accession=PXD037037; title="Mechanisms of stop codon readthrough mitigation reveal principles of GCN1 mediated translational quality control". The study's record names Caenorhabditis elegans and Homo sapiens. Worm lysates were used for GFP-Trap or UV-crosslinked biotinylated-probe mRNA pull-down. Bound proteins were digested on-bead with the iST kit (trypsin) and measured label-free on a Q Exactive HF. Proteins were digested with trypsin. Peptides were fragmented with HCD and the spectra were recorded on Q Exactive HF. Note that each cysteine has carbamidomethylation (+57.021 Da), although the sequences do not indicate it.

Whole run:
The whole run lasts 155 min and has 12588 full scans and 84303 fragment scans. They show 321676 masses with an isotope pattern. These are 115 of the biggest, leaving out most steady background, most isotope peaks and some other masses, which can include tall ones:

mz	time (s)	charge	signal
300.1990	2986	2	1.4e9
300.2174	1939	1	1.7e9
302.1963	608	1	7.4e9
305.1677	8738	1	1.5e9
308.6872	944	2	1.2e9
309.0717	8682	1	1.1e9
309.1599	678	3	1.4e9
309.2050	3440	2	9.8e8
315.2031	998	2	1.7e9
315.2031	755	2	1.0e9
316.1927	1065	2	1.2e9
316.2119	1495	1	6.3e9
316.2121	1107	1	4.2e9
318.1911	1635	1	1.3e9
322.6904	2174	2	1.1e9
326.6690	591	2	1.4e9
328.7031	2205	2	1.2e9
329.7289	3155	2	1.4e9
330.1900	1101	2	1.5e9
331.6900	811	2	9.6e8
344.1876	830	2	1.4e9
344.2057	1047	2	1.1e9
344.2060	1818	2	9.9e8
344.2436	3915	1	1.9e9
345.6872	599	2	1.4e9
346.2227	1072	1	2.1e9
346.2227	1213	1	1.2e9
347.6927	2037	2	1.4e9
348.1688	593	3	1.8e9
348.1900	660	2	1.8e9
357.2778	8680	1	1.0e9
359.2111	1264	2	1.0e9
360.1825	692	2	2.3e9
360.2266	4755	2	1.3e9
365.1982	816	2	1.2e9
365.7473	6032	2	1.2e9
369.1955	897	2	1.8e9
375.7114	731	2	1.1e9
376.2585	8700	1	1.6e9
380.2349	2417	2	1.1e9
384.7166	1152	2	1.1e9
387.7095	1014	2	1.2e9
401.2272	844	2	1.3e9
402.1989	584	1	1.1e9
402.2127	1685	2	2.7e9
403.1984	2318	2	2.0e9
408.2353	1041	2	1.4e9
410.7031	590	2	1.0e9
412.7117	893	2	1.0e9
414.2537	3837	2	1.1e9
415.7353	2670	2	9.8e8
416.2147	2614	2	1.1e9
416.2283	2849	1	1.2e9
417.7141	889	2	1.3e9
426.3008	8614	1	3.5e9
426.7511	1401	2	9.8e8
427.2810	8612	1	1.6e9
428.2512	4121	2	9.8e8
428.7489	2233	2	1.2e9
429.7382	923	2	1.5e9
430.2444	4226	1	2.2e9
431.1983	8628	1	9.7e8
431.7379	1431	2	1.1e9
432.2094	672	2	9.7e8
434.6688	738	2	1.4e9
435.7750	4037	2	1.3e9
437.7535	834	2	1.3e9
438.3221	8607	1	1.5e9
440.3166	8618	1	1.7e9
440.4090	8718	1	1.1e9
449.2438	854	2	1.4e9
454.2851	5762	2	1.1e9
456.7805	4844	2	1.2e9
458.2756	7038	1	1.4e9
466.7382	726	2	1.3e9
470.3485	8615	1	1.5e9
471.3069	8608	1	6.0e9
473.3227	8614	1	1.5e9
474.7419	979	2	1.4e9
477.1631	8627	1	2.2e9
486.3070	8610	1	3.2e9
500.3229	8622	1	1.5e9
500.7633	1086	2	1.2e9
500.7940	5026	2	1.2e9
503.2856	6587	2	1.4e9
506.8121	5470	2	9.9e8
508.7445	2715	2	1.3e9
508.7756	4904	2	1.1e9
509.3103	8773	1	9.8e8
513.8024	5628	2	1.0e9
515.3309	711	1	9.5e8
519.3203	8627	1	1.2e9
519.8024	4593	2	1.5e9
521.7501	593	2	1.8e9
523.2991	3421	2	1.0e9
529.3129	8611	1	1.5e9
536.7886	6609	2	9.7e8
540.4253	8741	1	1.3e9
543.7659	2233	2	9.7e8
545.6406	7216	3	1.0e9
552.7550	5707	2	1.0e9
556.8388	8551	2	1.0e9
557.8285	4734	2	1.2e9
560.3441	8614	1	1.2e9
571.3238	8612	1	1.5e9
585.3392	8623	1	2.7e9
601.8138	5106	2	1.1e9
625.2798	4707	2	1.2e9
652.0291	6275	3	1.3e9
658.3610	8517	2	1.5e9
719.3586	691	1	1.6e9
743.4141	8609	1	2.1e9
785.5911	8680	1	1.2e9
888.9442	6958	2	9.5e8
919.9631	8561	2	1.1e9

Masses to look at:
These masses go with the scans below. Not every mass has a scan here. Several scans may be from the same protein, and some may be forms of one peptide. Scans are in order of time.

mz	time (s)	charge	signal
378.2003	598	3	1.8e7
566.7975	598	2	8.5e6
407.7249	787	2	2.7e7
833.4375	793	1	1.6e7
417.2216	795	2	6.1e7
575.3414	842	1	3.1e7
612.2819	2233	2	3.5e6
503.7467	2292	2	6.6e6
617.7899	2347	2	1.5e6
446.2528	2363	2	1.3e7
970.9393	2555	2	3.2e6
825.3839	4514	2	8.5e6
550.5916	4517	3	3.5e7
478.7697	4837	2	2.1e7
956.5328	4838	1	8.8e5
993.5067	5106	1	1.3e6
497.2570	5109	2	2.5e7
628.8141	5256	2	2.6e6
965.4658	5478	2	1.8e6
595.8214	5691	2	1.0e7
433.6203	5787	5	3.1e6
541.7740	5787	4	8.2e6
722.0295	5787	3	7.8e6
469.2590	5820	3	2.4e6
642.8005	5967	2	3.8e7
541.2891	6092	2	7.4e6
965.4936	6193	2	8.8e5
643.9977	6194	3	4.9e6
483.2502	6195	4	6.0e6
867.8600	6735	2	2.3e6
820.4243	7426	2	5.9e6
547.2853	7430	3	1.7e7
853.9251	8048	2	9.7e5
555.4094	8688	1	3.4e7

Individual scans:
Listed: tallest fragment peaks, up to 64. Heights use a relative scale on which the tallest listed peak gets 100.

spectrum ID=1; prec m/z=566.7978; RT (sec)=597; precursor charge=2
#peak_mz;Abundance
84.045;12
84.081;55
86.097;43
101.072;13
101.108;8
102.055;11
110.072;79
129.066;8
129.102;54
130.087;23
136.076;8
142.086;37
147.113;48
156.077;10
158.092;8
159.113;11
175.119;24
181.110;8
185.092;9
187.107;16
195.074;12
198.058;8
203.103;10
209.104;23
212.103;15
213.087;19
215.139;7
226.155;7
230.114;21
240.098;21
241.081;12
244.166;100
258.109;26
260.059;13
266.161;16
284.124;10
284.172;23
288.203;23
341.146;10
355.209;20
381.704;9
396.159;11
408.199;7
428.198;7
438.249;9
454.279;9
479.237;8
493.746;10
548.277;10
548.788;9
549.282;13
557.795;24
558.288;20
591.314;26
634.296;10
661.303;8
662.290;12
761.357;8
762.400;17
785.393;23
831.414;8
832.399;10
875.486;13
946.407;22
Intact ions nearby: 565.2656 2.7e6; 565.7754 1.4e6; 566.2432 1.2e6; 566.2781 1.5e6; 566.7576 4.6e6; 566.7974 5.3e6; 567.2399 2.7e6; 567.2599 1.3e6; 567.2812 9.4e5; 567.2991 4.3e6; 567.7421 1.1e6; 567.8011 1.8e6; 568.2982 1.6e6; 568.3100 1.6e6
Proposed peptide: QEIGNHVAHK
How sure: 99%
Ion assignments: Imm-H at 110.07, Imm-K-NH3 at 84.08, y1-H2O at 129.10, y1 at 147.11, Imm-L/I at 86.10, b2 at 258.11, parent-H2O(2+) at 557.80, y2 at 284.17, y1-NH3 at 130.09, int AH at 209.10, b2-H2O at 240.10, a2 at 230.11, y3 at 355.21, parent-NH3(2+) at 558.29, y7 at 762.40, y2-H2O at 266.16, y8 at 875.49, a1 at 101.07, b2-NH3 at 241.08, Imm-E-H2O at 84.05, b6-NH3 at 662.29, Imm-E at 102.06, b8-NH3 at 832.40, b9(2+) at 493.75, y7(2+) at 381.70, y4 at 454.28, y8(2+) at 438.25, b7-NH3 at 761.36, b8-H2O at 831.41, int AH-CO at 181.11, b6-H2O at 661.30, Imm-K at 101.11, int GNHV at 408.20

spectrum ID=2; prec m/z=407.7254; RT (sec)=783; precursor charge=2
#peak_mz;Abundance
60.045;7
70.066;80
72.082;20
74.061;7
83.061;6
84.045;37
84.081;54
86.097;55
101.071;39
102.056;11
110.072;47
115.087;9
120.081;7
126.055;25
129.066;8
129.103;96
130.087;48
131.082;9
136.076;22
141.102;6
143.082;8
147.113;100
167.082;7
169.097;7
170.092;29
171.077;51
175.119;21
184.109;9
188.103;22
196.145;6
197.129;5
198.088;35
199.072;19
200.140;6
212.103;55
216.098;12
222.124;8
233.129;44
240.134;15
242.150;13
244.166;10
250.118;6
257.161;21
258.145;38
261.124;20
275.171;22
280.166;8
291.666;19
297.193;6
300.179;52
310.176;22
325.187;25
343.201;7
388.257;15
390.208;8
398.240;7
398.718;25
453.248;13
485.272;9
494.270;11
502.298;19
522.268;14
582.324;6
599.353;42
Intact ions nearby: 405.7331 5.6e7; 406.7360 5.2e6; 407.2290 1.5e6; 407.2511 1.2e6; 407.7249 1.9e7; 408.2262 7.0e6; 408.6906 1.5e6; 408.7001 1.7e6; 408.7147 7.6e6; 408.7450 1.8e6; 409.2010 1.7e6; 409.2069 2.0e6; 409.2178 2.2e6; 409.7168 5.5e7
Proposed peptide: QSPNIQK
How sure: 99%
Ion assignments: y1 at 147.11, y1-H2O at 129.10, Imm-P at 70.07, int PN at 212.10, Imm-L/I at 86.10, Imm-K-NH3 at 84.08, y5(2+) at 300.18, y1-NH3 at 130.09, y5 at 599.35, a1 at 101.07, y2-NH3 at 258.15, Imm-Q-NH3 at 84.05, b2-H2O at 198.09, int PNI at 325.19, parent-H2O(2+) at 398.72, y2 at 275.17, a2 at 188.10, y2-H2O at 257.16, b2-NH3 at 199.07, y5-NH3(2+) at 291.67, y4 at 502.30, y3 at 388.26, b5-H2O at 522.27, int IQ at 242.15, int PNIQ at 453.25, b2 at 216.10, y4-NH3 at 485.27, int PN-CO at 184.11, Imm-S at 60.05, y5-NH3 at 582.32

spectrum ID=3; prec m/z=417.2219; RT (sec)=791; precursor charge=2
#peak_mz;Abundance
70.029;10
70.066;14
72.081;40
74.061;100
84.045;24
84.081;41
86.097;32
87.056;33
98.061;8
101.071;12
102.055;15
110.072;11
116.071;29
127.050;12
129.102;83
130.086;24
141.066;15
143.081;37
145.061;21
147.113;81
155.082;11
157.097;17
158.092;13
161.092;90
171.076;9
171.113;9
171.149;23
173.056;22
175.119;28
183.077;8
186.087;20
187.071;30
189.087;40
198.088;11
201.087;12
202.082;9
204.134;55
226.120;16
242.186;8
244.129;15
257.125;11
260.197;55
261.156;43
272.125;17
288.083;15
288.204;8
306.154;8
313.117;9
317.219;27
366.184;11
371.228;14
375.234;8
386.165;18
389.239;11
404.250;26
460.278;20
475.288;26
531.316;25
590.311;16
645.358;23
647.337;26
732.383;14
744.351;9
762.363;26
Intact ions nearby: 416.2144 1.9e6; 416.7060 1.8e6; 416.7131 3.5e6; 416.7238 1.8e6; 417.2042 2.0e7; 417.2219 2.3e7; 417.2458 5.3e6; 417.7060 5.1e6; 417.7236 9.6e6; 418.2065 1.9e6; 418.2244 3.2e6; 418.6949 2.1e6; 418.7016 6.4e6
Proposed peptide: TSNAAELK
How sure: 99%
Ion assignments: a1 at 74.06, a2 at 161.09, y1-H2O at 129.10, y1 at 147.11, y2 at 260.20, Imm-K-NH3 at 84.08, b2 at 189.09, Imm-N at 87.06, Imm-L/I at 86.10, y5 at 531.32, y1-NH3 at 130.09, Imm-E-H2O at 84.05, y6 at 645.36, y4 at 460.28, int NAAE at 386.17, int AAE at 272.13, Imm-E at 102.06, y3-H2O at 371.23, y7 at 732.38, y3 at 389.24, int NAA at 257.13, b2-H2O at 171.08, y2-H2O at 242.19

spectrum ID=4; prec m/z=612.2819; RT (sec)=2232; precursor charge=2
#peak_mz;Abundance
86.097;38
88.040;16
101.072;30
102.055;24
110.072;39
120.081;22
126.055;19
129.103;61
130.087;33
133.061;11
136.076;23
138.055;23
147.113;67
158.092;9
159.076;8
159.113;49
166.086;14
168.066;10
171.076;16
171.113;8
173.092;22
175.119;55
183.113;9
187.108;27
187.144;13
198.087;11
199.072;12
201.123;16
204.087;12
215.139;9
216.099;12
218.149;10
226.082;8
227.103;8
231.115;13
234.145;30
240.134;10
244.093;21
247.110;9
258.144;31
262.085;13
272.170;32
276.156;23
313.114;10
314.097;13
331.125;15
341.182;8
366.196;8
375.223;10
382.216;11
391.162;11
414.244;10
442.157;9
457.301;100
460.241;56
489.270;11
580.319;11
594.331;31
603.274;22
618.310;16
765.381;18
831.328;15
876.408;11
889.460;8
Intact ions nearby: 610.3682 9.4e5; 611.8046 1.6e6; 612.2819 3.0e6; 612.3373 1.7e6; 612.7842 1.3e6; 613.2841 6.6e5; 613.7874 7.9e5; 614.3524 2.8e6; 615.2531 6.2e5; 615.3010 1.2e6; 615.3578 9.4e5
Proposed peptide: QSDQFENVEK
How sure: 99%
Ion assignments: y1 at 147.11, y1-H2O at 129.10, y1-NH3 at 130.09, y2-H2O at 258.14, a1 at 101.07, Imm-E at 102.06, y2 at 276.16, Imm-F at 120.08, parent-H2O(2+) at 603.27, y6 at 765.38, y5 at 618.31, Imm-D at 88.04, b3 at 331.13, b7-H2O at 831.33, b3-NH3 at 314.10, b2-NH3 at 199.07, b2 at 216.10, y4 at 489.27, b2-H2O at 198.09, y7-NH3 at 876.41, int DQF at 391.16, y3 at 375.22, b3-H2O at 313.11, b4-NH3 at 442.16

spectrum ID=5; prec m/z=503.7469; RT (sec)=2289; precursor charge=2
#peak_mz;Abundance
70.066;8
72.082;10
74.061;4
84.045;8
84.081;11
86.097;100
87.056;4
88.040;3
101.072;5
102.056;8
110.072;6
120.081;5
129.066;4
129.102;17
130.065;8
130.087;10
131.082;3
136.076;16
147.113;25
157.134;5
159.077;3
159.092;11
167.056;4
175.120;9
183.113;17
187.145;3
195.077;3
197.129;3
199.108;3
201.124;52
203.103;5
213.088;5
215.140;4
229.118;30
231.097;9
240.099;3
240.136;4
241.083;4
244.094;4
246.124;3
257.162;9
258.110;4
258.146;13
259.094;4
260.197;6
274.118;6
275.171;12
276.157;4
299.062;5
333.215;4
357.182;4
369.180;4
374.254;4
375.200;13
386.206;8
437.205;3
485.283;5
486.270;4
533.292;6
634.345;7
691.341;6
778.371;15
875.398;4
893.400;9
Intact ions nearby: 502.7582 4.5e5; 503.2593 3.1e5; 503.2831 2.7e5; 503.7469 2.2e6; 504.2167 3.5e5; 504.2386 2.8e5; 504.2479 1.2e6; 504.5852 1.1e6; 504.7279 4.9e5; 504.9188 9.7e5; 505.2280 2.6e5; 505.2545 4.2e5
Proposed peptide: LDSWTEQK
How sure: 99%
Ion assignments: Imm-L/I at 86.10, a2 at 201.12, b2 at 229.12, y1 at 147.11, y1-H2O at 129.10, y6 at 778.37, y2-NH3 at 258.15, y2 at 275.17, Imm-W at 159.09, Imm-K-NH3 at 84.08, y1-NH3 at 130.09, y2-H2O at 257.16, y7 at 893.40, int TE at 231.10, Imm-E at 102.06, y3-H2O at 386.21, Imm-E-H2O at 84.05, int SW at 274.12, y5 at 691.34, int TE-CO at 203.10, Imm-Q at 101.07, int TE-H2O at 213.09, int EQ at 258.11, Imm-T at 74.06, int SW-CO at 246.12, Imm-D at 88.04, int EQ-H2O at 240.10

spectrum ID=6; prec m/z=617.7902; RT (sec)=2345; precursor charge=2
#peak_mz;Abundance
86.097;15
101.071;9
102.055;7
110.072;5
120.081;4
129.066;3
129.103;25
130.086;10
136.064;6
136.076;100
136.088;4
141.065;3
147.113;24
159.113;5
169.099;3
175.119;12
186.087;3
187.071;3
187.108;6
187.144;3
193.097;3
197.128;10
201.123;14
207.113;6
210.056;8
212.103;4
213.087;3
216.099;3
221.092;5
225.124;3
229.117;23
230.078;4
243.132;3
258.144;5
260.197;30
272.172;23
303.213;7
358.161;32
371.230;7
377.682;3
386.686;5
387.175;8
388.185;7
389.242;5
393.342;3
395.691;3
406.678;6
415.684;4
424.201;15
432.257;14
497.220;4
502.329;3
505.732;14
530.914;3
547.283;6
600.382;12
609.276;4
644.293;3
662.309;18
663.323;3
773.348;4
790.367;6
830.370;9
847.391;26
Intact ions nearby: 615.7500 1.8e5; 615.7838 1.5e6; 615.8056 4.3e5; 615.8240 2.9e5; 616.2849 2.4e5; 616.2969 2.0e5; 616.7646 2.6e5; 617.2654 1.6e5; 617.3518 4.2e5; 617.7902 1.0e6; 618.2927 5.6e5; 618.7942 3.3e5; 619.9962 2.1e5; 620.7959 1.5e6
Proposed peptide: (pyro)-QLYGQDDERK
How sure: 99%
Ion assignments: Imm-Y at 136.08, y7 at 847.39, y1-H2O at 129.10, y1 at 147.11, y5 at 662.31, Imm-L/I at 86.10, y7(2+) at 424.20, y3 at 432.26, y8(2+) at 505.73, a2 at 197.13, y1-NH3 at 130.09, y7-NH3 at 830.37, Imm-Q at 101.07, y6-NH3(2+) at 387.18, b3 at 388.19, Imm-E at 102.06, y2 at 303.21, b2-H2O at 207.11, y6 at 790.37, y4 at 547.28, int YG at 221.09, y6-H2O(2+) at 386.69, y8-NH3(2+) at 497.22, y7-NH3(2+) at 415.68, parent-NH3(2+) at 609.28, y6-NH3 at 773.35, b2 at 225.12, y5-H2O at 644.29, int YG-CO at 193.10, int GQ at 186.09, y6(2+) at 395.69

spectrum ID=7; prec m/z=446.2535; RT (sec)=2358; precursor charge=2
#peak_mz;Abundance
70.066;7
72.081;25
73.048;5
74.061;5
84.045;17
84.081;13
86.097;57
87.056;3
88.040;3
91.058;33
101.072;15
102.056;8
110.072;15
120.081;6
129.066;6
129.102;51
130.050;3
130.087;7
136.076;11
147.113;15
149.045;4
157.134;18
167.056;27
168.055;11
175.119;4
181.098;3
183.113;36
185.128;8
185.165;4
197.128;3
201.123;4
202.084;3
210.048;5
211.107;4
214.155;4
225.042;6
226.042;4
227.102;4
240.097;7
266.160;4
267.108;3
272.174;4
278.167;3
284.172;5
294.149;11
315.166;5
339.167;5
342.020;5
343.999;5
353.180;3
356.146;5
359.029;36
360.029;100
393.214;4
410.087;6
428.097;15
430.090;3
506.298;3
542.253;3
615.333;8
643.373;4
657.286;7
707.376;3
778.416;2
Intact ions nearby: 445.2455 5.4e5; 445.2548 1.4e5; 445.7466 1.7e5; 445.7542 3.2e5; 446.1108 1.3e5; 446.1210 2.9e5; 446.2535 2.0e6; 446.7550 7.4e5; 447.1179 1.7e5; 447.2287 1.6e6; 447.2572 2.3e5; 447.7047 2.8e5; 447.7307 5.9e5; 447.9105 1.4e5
Proposed peptide: LASNLVM(ox)K
How sure: 99%
Ion assignments: Imm-L/I at 86.10, y1-H2O at 129.10, Imm-V at 72.08, a2 at 157.13, y1 at 147.11, Imm-K-NH3 at 84.08, y2 at 294.15, b2 at 185.13, y1-NH3 at 130.09, int SNL at 315.17, y6-CH4SO at 643.37, y3 at 393.21, y6 at 707.38, y4 at 506.30, Imm-N at 87.06, y7 at 778.42

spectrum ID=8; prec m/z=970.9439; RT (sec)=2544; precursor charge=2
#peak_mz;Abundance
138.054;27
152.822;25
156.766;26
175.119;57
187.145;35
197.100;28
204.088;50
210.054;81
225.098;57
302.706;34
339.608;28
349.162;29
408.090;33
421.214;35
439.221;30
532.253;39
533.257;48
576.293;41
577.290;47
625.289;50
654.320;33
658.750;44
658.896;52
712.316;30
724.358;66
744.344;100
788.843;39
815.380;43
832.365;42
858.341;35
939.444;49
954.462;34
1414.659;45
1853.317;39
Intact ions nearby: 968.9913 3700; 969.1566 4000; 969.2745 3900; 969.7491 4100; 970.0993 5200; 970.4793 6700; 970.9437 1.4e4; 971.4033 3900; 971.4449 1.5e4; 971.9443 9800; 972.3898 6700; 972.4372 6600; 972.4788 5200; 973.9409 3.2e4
Proposed peptide: no confident match

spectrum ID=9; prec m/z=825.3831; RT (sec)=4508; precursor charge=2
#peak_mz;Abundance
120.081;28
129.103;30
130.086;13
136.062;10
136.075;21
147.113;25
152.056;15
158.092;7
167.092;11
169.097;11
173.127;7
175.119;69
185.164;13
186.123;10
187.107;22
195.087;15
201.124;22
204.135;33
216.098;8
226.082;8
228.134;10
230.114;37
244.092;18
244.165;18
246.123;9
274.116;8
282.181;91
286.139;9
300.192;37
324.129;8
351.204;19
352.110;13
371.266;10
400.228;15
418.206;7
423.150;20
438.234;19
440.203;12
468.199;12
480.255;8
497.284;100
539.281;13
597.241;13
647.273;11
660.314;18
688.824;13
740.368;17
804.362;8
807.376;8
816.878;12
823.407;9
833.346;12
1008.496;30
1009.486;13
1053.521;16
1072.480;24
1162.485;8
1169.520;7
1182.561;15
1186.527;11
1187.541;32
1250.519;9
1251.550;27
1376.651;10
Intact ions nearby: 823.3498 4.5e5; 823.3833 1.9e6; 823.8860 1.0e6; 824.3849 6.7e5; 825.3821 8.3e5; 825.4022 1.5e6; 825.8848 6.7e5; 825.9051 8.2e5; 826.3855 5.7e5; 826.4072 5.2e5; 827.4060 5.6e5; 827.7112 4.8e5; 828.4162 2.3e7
Proposed peptide: SWGHEGNTELTSFGK
How sure: 99%
Ion assignments: y2 at 204.14, y1-H2O at 129.10, Imm-F at 120.08, y1 at 147.11, y2-NH3 at 187.11, y3 at 351.20, y4 at 438.23, y12(2+) at 660.31, y10 at 1053.52, y11 at 1182.56, y13(2+) at 688.82, y1-NH3 at 130.09, b5 at 597.24, y5 at 539.28, a4 at 440.20, b4 at 468.20, y13 at 1376.65, y2-H2O at 186.12, a2 at 246.12, int GHE at 324.13, b2 at 274.12

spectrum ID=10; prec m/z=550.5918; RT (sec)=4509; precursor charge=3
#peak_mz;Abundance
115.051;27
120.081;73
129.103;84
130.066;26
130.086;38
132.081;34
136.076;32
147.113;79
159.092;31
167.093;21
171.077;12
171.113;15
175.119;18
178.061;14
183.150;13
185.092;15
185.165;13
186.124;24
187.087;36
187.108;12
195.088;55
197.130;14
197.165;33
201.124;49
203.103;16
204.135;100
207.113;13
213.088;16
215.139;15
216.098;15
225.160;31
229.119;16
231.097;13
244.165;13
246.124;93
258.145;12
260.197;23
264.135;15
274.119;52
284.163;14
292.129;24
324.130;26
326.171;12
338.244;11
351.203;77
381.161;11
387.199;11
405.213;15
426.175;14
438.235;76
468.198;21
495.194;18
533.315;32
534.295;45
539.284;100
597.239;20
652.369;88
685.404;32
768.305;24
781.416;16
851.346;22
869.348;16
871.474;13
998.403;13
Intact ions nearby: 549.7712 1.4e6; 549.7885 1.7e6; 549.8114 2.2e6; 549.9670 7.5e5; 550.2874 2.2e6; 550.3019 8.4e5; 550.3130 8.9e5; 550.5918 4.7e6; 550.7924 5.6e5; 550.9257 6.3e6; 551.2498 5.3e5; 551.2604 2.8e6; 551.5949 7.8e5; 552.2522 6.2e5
The same neutral mass as scan 9, at another charge and at about the same time. The peaks in common include scan 9's b2, b4, b5, y1, y2, y3, y4 and y5.
Proposed peptide: SWGHEGNTELTSFGK
How sure: 99%
Ion assignments: y5 at 539.28, y2 at 204.14, a2 at 246.12, y6 at 652.37, y1-H2O at 129.10, y1 at 147.11, y3 at 351.20, y4 at 438.24, Imm-F at 120.08, int GH at 195.09, b2 at 274.12, y1-NH3 at 130.09, Imm-W at 159.09, int GHE at 324.13, int SFG at 292.13, b7 at 768.31, y2-H2O at 186.12, b8-H2O at 851.35, int GH-CO at 167.09, b4 at 468.20, b5 at 597.24, int TE-H2O at 213.09, int TE-CO at 203.10, y7 at 781.42, b8 at 869.35, int LT at 215.14, int NT at 216.10, int LT-H2O at 197.13, b8-H2O(2+) at 426.18, int TE at 231.10, b9 at 998.40, y2-NH3 at 187.11

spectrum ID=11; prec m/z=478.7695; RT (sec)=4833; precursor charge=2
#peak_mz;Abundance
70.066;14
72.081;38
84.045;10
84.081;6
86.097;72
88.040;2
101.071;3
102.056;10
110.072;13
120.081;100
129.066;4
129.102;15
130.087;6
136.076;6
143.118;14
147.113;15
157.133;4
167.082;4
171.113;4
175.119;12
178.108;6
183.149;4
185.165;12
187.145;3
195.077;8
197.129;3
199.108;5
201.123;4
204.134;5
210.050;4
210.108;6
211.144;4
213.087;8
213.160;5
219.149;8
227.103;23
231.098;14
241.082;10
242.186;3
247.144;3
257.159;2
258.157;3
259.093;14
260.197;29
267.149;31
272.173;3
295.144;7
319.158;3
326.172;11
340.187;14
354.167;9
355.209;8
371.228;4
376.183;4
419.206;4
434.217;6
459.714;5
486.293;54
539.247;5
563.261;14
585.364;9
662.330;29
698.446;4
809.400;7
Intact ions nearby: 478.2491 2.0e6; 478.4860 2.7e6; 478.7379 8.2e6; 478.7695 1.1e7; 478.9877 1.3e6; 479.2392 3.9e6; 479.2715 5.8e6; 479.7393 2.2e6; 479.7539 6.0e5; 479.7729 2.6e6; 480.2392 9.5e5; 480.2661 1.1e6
Proposed peptide: EEIVPELK
How sure: 98%
Ion assignments: Imm-L/I at 86.10, y4 at 486.29, Imm-V at 72.08, y2 at 260.20, y1 at 147.11, y1-H2O at 129.10, Imm-P at 70.07, int PEL at 340.19, b2 at 259.09, a2 at 231.10, int VPE at 326.17, a1 at 102.06, b2-H2O at 241.08, Imm-E-H2O at 84.05, b3-H2O at 354.17, y5 at 585.36, Imm-K-NH3 at 84.08, y1-NH3 at 130.09, y3-H2O at 371.23, y6 at 698.45, y2-H2O at 242.19

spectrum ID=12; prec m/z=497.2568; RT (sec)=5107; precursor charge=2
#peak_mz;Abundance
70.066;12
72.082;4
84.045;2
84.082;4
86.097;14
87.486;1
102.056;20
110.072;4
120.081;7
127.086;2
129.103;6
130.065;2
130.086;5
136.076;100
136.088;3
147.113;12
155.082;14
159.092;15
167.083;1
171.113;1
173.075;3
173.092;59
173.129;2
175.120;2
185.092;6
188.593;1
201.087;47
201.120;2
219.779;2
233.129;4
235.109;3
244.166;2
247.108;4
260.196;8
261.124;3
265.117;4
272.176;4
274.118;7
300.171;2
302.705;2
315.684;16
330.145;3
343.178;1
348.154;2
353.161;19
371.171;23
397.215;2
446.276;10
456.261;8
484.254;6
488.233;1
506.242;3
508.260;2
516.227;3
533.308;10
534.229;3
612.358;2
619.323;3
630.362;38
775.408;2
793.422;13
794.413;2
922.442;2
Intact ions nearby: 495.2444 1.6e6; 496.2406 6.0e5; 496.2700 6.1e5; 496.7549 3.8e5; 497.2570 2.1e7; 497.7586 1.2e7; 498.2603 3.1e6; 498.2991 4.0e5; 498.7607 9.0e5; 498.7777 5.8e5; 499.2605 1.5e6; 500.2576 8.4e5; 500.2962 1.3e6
Proposed peptide: AEYPSWIK
How sure: 99%
Ion assignments: Imm-Y at 136.08, a2 at 173.09, b2 at 201.09, y5 at 630.36, int PSW at 371.17, Imm-E at 102.06, int PSW-H2O at 353.16, y5(2+) at 315.68, Imm-W at 159.09, Imm-L/I at 86.10, y6 at 793.42, y1 at 147.11, Imm-P at 70.07, y4 at 533.31, y3 at 446.28, y2 at 260.20, int SW at 274.12, int PSWI at 484.25, int PS at 185.09, y1-H2O at 129.10, y1-NH3 at 130.09, int WI-CO at 272.18, Imm-K-NH3 at 84.08, int YP-CO at 233.13, int YP at 261.12, int YPS-H2O at 330.15, int WI at 300.17, Imm-E-H2O at 84.05, int YPS at 348.15, y6(2+) at 397.22, y6-H2O at 775.41, int PS-H2O at 167.08

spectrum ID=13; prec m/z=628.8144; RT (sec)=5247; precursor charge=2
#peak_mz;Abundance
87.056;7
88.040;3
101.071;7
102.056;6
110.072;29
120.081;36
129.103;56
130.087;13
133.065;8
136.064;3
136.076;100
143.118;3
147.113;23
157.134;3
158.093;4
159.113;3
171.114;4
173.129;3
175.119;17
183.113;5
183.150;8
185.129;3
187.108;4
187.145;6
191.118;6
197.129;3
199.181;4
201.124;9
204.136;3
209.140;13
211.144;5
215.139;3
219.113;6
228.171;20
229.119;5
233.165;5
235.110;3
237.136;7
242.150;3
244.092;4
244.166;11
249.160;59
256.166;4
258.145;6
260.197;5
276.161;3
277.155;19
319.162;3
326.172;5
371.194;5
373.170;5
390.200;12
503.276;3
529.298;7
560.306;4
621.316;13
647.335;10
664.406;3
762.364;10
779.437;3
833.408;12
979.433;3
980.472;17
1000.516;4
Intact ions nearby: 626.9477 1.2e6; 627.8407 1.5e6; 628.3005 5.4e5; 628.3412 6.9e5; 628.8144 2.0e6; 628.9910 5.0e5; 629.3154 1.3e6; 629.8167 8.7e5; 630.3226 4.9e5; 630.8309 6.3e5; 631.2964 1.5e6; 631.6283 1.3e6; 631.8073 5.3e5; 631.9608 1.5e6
Proposed peptide: YLFADSGINEK
How sure: 99%
Ion assignments: Imm-Y at 136.08, a2 at 249.16, y1-H2O at 129.10, Imm-F at 120.08, y1 at 147.11, b2 at 277.16, y9 at 980.47, y1-NH3 at 130.09, y3 at 390.20, y8 at 833.41, y7 at 762.36, y6 at 647.34, Imm-N at 87.06, int FA at 219.11, y2-H2O at 258.15, Imm-E at 102.06, int FA-CO at 191.12, y3-NH3 at 373.17, int GI at 171.11, y5 at 560.31, int NE at 244.09, int GI-CO at 143.12, y4 at 503.28, Imm-D at 88.04

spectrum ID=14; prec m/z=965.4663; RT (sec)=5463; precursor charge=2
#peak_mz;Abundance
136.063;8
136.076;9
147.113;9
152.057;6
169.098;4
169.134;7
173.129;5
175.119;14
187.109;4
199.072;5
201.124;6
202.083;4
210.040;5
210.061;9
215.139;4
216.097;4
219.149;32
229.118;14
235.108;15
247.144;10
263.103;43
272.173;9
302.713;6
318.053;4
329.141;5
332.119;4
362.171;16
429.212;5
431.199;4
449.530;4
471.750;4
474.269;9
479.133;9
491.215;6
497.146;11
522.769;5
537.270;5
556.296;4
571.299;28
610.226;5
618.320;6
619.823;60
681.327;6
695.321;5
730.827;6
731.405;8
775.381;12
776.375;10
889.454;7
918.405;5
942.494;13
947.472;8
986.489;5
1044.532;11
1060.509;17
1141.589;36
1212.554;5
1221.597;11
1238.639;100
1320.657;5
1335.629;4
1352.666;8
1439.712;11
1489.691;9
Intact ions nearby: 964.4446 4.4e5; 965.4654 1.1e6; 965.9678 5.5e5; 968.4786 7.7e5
Proposed peptide: DFVESNPPPSELGSPTTR
How sure: 99%
Ion assignments: y12 at 1238.64, y12(2+) at 619.82, b2 at 263.10, y11 at 1141.59, int FV-CO at 219.15, y11(2+) at 571.30, b3 at 362.17, a2 at 235.11, int VE at 229.12, y1 at 175.12, y14 at 1439.71, y10 at 1044.53, int FV at 247.14, y15-NH3(2+) at 776.38, y4 at 474.27, y9 at 947.47, y7 at 731.41, y6 at 618.32, b4 at 491.22, int VE-CO at 201.12, y10(2+) at 522.77, int SN at 202.08

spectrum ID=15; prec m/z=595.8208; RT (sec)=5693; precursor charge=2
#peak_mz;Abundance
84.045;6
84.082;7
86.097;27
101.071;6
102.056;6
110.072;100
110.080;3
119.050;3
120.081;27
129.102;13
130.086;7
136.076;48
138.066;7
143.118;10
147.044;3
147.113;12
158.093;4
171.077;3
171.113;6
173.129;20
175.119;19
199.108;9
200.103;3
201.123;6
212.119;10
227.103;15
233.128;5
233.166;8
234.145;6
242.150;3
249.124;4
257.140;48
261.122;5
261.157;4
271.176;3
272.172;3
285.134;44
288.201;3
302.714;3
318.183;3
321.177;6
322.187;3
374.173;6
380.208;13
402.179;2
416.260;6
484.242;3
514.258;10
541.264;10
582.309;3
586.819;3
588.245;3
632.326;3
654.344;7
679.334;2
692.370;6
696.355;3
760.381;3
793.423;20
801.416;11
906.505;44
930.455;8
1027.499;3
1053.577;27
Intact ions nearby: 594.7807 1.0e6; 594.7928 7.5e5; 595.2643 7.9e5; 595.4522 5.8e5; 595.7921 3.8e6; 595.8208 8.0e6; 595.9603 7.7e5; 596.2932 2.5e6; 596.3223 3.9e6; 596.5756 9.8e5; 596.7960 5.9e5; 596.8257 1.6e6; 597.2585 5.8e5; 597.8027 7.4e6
Proposed peptide: HFITFEQLR
How sure: 99%
Ion assignments: Imm-H at 110.07, a2 at 257.14, y7 at 906.51, b2 at 285.13, Imm-F at 120.08, y8 at 1053.58, Imm-L/I at 86.10, y6 at 793.42, y1 at 175.12, b3-H2O at 380.21, y5 at 692.37, Imm-E-H2O at 84.05, y3 at 416.26, Imm-E at 102.06, Imm-Q at 101.07, y1-NH3 at 158.09, int TF at 249.12, int QL at 242.15, y2 at 288.20, parent-H2O(2+) at 586.82, y2-NH3 at 271.18

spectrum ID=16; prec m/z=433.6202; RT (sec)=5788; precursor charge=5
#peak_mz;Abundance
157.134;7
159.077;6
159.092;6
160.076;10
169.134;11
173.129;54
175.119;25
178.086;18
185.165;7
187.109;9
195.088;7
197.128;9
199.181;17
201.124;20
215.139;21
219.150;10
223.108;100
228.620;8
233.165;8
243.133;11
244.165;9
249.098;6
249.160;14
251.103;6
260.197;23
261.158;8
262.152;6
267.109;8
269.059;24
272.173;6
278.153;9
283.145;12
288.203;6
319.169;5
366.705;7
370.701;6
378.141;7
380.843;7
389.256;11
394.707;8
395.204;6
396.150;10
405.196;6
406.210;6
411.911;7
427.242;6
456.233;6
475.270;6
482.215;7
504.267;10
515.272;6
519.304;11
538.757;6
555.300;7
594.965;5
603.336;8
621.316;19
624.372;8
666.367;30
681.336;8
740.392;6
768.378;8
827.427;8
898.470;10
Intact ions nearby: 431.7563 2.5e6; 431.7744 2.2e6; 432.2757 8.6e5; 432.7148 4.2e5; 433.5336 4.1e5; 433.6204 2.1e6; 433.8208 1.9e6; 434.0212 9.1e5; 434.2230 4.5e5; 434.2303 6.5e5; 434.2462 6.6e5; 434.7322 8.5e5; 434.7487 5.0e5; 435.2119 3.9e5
Proposed peptide: SYLEEHLGHSIASHVDELK
How sure: 90%
Ion assignments: a2 at 223.11, y2 at 260.20, y8 at 898.47, int EEH at 396.15, y4 at 504.27, y5 at 603.34, y7 at 827.43, int EEH-H2O at 378.14, b2 at 251.10, y6(2+) at 370.70, y6 at 740.39, int LGHS at 395.20

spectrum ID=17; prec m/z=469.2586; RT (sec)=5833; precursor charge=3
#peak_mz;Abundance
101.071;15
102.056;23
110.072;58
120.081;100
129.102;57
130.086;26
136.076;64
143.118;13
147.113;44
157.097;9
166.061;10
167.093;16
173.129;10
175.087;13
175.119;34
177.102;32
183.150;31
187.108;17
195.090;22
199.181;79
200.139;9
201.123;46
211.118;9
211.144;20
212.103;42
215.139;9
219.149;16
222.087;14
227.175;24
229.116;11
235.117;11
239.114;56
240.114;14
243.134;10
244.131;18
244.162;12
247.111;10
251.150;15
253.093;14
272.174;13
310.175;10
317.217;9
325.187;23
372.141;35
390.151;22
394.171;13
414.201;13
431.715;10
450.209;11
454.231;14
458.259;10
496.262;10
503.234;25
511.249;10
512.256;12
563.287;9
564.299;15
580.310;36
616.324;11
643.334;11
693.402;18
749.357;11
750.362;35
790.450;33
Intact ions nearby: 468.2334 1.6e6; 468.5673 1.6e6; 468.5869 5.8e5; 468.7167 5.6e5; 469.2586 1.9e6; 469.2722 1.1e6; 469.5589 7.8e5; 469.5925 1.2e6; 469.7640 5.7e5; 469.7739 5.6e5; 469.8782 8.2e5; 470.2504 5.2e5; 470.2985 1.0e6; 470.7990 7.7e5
Proposed peptide: HDHLLPLYLER
How sure: 99%
Ion assignments: Imm-Y at 136.08, Imm-H at 110.07, y4 at 580.31, b3-H2O at 372.14, y1 at 175.12, y6 at 790.45, b4 at 503.23, Imm-E at 102.06, b3 at 390.15, y5 at 693.40, b2 at 253.09, b5 at 616.32, y4-NH3 at 563.29

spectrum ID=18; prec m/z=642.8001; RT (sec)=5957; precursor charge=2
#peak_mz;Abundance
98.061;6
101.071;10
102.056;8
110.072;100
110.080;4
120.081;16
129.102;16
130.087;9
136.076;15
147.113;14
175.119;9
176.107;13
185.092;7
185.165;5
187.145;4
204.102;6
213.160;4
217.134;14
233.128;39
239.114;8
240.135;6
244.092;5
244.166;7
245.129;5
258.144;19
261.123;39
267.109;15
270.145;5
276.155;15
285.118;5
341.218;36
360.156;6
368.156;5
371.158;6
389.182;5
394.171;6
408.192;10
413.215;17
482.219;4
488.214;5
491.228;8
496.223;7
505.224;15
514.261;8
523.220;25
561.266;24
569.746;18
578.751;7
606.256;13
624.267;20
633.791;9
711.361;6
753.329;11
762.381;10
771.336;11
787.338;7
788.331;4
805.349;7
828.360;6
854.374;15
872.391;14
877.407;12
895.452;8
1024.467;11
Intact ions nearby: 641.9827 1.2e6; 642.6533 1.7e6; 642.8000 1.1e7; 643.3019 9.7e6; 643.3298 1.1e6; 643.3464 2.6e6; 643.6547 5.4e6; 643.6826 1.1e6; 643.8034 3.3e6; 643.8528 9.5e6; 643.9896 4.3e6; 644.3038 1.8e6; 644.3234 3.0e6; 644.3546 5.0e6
Proposed peptide: none found

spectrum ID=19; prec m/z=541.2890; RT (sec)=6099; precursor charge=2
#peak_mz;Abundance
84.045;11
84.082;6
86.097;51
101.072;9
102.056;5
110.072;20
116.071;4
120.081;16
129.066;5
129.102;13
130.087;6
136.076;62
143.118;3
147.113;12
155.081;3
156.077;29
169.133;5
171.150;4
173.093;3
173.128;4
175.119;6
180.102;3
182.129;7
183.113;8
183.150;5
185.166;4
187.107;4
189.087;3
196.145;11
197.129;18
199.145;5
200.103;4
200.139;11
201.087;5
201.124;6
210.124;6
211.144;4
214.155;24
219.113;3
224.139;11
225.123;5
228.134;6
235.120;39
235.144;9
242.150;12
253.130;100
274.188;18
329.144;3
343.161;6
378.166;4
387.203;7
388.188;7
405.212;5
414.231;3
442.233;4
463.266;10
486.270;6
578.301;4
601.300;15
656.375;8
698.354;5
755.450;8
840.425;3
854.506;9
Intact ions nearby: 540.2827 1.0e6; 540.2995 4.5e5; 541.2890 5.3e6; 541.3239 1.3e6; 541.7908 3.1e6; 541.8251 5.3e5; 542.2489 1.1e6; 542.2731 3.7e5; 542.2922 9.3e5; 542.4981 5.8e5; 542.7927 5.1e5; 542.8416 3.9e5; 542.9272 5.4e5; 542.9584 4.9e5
Proposed peptide: QLYVDPIPH
How sure: 99%
Ion assignments: y2 at 253.13, Imm-Y at 136.08, Imm-L/I at 86.10, y2-H2O at 235.12, y1 at 156.08, a2 at 214.16, Imm-H at 110.07, b5-H2O at 601.30, b2 at 242.15, b2-H2O at 224.14, Imm-Q-NH3 at 84.05, y4 at 463.27, a1 at 101.07, b3-H2O at 387.20, b3-NH3 at 388.19, b4-H2O at 486.27, int PI-CO at 183.15, b6-H2O at 698.35, b3 at 405.21, b2-NH3 at 225.12, int YVD at 378.17, int PI at 211.14, y7 at 840.43

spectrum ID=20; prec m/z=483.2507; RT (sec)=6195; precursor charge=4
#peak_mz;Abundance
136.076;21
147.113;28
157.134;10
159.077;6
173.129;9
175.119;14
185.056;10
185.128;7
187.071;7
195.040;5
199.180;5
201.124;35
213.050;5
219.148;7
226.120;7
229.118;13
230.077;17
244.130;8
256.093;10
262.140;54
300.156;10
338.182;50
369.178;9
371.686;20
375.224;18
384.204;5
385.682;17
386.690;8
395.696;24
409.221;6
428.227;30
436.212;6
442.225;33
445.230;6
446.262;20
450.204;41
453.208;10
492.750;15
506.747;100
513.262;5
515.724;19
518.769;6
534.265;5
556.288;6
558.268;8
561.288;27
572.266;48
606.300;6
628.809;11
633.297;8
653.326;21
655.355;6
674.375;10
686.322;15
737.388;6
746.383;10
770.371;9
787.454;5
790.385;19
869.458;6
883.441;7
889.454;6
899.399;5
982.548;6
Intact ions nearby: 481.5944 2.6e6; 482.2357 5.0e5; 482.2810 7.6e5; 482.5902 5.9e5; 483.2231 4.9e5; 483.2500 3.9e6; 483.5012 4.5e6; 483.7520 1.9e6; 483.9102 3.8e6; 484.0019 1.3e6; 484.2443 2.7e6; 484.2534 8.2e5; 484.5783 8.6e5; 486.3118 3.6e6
Proposed peptide: ISERPYHEMLLDAIDK
How sure: 99%
Ion assignments: b8(2+) at 506.75, y2 at 262.14, b9(2+) at 572.27, b2 at 201.12, b7(2+) at 442.23, y1 at 147.11, y5 at 561.29, Imm-Y at 136.08, y4 at 446.26, y3 at 375.22, int LD at 229.12, b10(2+) at 628.81, int AI-CO at 157.13, b6 at 746.38, int LDA at 300.16, y6 at 674.38, a2 at 173.13, y2-H2O at 244.13, int AI at 185.13, int DA at 187.07, b7 at 883.44, int DA-CO at 159.08, y15(3+) at 606.30, y7 at 787.45
Probably mixed in: DNALFVHSLDYR (3+), giving y1 at 175.12, b2 at 230.08, y2 at 338.18, y3 at 453.21, y5 at 653.33, y6 at 790.39, y7 at 889.45

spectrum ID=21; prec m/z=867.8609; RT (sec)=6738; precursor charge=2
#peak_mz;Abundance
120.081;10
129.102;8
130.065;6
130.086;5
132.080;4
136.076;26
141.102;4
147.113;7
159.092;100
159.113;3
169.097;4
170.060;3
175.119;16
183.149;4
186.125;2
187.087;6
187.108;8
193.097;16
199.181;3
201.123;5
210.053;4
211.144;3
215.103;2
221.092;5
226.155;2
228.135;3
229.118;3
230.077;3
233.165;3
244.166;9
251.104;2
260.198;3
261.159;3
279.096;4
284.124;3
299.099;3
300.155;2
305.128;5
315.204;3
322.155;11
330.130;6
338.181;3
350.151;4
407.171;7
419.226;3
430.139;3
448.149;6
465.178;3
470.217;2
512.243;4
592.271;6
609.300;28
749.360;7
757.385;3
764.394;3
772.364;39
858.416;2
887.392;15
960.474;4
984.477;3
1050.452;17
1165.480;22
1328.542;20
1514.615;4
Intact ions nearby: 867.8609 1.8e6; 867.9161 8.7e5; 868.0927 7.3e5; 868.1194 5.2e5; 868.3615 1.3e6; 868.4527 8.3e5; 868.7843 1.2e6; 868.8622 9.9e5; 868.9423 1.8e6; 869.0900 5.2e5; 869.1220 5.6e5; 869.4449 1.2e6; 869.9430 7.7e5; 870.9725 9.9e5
Proposed peptide: GYWYDYDYPSSYR
How sure: 99%
Ion assignments: Imm-W at 159.09, y6 at 772.36, y5 at 609.30, Imm-Y at 136.08, y9 at 1165.48, y10 at 1328.54, y8 at 1050.45, a2 at 193.10, y1 at 175.12, y7 at 887.39, int YW-CO at 322.16, b3 at 407.17, y5-NH3 at 592.27, b2 at 221.09, y4 at 512.24, int YD at 279.10, int YW at 350.15, y11 at 1514.62, y2 at 338.18, int WYD at 465.18, int SY at 251.10

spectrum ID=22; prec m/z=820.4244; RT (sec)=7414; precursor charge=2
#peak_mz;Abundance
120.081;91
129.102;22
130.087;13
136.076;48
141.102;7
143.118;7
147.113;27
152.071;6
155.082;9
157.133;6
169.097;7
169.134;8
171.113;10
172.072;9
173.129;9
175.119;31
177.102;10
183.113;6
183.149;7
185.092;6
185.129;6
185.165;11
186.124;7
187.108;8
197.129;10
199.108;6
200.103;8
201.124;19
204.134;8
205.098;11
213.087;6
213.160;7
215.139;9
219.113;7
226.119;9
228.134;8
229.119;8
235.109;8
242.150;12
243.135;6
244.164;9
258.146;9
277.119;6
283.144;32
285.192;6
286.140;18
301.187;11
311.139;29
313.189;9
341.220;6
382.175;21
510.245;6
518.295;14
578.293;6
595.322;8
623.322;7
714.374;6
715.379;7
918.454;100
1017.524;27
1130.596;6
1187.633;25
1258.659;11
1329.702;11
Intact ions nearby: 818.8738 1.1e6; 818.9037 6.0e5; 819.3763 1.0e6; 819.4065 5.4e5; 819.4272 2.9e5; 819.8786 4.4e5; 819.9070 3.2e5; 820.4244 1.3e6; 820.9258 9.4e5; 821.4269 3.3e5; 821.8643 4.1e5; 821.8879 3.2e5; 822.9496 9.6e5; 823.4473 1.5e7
Proposed peptide: FYAAGLVPTSDTLER
How sure: 99%
Ion assignments: y8 at 918.45, Imm-F at 120.08, Imm-Y at 136.08, a2 at 283.14, y1 at 175.12, b2 at 311.14, y9 at 1017.52, y11 at 1187.63, b3 at 382.18, int PTS at 286.14, y4 at 518.30, int AGL at 242.15, y12 at 1258.66, y13 at 1329.70, int LV-CO at 185.17, int GL at 171.11, int VP at 197.13, int AAGL at 313.19, int TL at 215.14, int VP-CO at 169.13, a6 at 595.32, int AAG at 200.10, int YA at 235.11, int GL-CO at 143.12, int LV at 213.16, b6 at 623.32, int PT at 199.11, int LE at 243.14, b5 at 510.25, y10 at 1130.60, int AGLV at 341.22

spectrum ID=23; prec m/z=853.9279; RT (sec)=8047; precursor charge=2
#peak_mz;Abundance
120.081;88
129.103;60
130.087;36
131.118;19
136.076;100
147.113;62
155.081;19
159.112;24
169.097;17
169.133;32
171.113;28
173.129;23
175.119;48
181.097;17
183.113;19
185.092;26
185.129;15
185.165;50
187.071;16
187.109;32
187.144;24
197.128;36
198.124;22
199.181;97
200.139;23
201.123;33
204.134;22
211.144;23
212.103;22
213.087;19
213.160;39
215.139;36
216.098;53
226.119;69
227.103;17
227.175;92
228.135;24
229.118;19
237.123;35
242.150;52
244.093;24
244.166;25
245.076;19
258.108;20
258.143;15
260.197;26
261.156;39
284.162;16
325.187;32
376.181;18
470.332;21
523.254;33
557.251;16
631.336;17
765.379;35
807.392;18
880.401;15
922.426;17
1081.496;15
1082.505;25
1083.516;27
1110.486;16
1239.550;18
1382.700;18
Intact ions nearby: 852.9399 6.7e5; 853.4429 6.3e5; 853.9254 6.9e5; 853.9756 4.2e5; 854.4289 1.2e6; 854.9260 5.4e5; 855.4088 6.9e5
Proposed peptide: LILQEGMDGNIFDNK
How sure: 99%
Ion assignments: a2 at 199.18, b2 at 227.18, Imm-F at 120.08, y1 at 147.11, y1-H2O at 129.10, y2 at 261.16, y1-NH3 at 130.09, y4 at 523.25, y7 at 807.39, y11 at 1239.55, y3 at 376.18, y8 at 922.43, y10 at 1110.49

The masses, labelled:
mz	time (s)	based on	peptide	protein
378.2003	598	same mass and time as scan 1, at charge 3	QEIGNHVAHK	sptl-3
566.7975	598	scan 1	QEIGNHVAHK	sptl-3
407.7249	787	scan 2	QSPNIQK	acs-14
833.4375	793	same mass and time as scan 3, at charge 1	TSNAAELK	acp-6
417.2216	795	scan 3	TSNAAELK	acp-6
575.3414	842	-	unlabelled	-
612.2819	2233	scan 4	QSDQFENVEK	toe-1
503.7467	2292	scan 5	LDSWTEQK	pqn-59
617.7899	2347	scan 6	(pyro)-QLYGQDDERK	pqn-59
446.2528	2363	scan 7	LASNLVM(ox)K	acs-14
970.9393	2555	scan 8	unlabelled	-
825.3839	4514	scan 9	SWGHEGNTELTSFGK	acp-6
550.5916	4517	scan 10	SWGHEGNTELTSFGK	acp-6
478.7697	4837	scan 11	EEIVPELK	DUF148 domain-containing protein (O45637)
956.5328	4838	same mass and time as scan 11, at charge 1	EEIVPELK	DUF148 domain-containing protein (O45637)
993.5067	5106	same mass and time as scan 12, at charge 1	AEYPSWIK	acp-6
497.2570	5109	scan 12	AEYPSWIK	acp-6
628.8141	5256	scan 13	YLFADSGINEK	toe-1
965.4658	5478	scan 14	DFVESNPPPSELGSPTTR	cup-5
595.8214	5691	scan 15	HFITFEQLR	acs-14
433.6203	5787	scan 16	SYLEEHLGHSIASHVDELK	mrpl-49
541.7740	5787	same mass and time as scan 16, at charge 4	SYLEEHLGHSIASHVDELK	mrpl-49
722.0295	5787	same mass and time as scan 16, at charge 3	SYLEEHLGHSIASHVDELK	mrpl-49
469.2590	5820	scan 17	HDHLLPLYLER	mrpl-49
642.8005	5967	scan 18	unlabelled	-
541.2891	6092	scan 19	QLYVDPIPH	tag-18
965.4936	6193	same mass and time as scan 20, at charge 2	ISERPYHEMLLDAIDK	acs-14
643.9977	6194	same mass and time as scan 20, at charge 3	ISERPYHEMLLDAIDK	acs-14
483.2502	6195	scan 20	ISERPYHEMLLDAIDK	acs-14
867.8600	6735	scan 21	GYWYDYDYPSSYR	Uncharacterized protein (A5Z2W3)
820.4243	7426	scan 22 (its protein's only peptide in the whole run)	FYAAGLVPTSDTLER	C48B6.2 (rests on one peptide)
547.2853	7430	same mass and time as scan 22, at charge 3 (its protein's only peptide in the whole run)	FYAAGLVPTSDTLER	C48B6.2 (rests on one peptide)
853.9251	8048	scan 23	LILQEGMDGNIFDNK	toe-1
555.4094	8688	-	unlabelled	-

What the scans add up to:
- Scans 2, 7, 15 and 20: 4 peptides of 4-coumarate--CoA ligase (acs-14, Q19339). These scans cover residues 12-27, 46-54, 138-144 and 368-375 of its 544 residues.
- Scans 3, 9, 10 and 12: 3 peptides of Histidine phosphatase family protein (acp-6, Q9GUF2). These scans cover residues 54-68, 176-183 and 214-221 of its 381 residues.
- Scans 4, 13 and 23: 3 peptides of HEAT repeat-containing protein 1 homolog (toe-1, Q23495). These scans cover residues 397-411, 1057-1067 and 1379-1388 of its 1650 residues.
- Scans 5 and 6: 2 peptides of Prion-like (glutamine/asparagine-rich) domain bearing protein pqn-59 (pqn-59, O61708). These scans cover residues 74-81 and 663-672 of its 712 residues.
- Scans 16 and 17: 2 peptides of Large ribosomal subunit protein mL49 (mrpl-49, Q21939). These scans cover residues 101-111 and 147-165 of its 187 residues.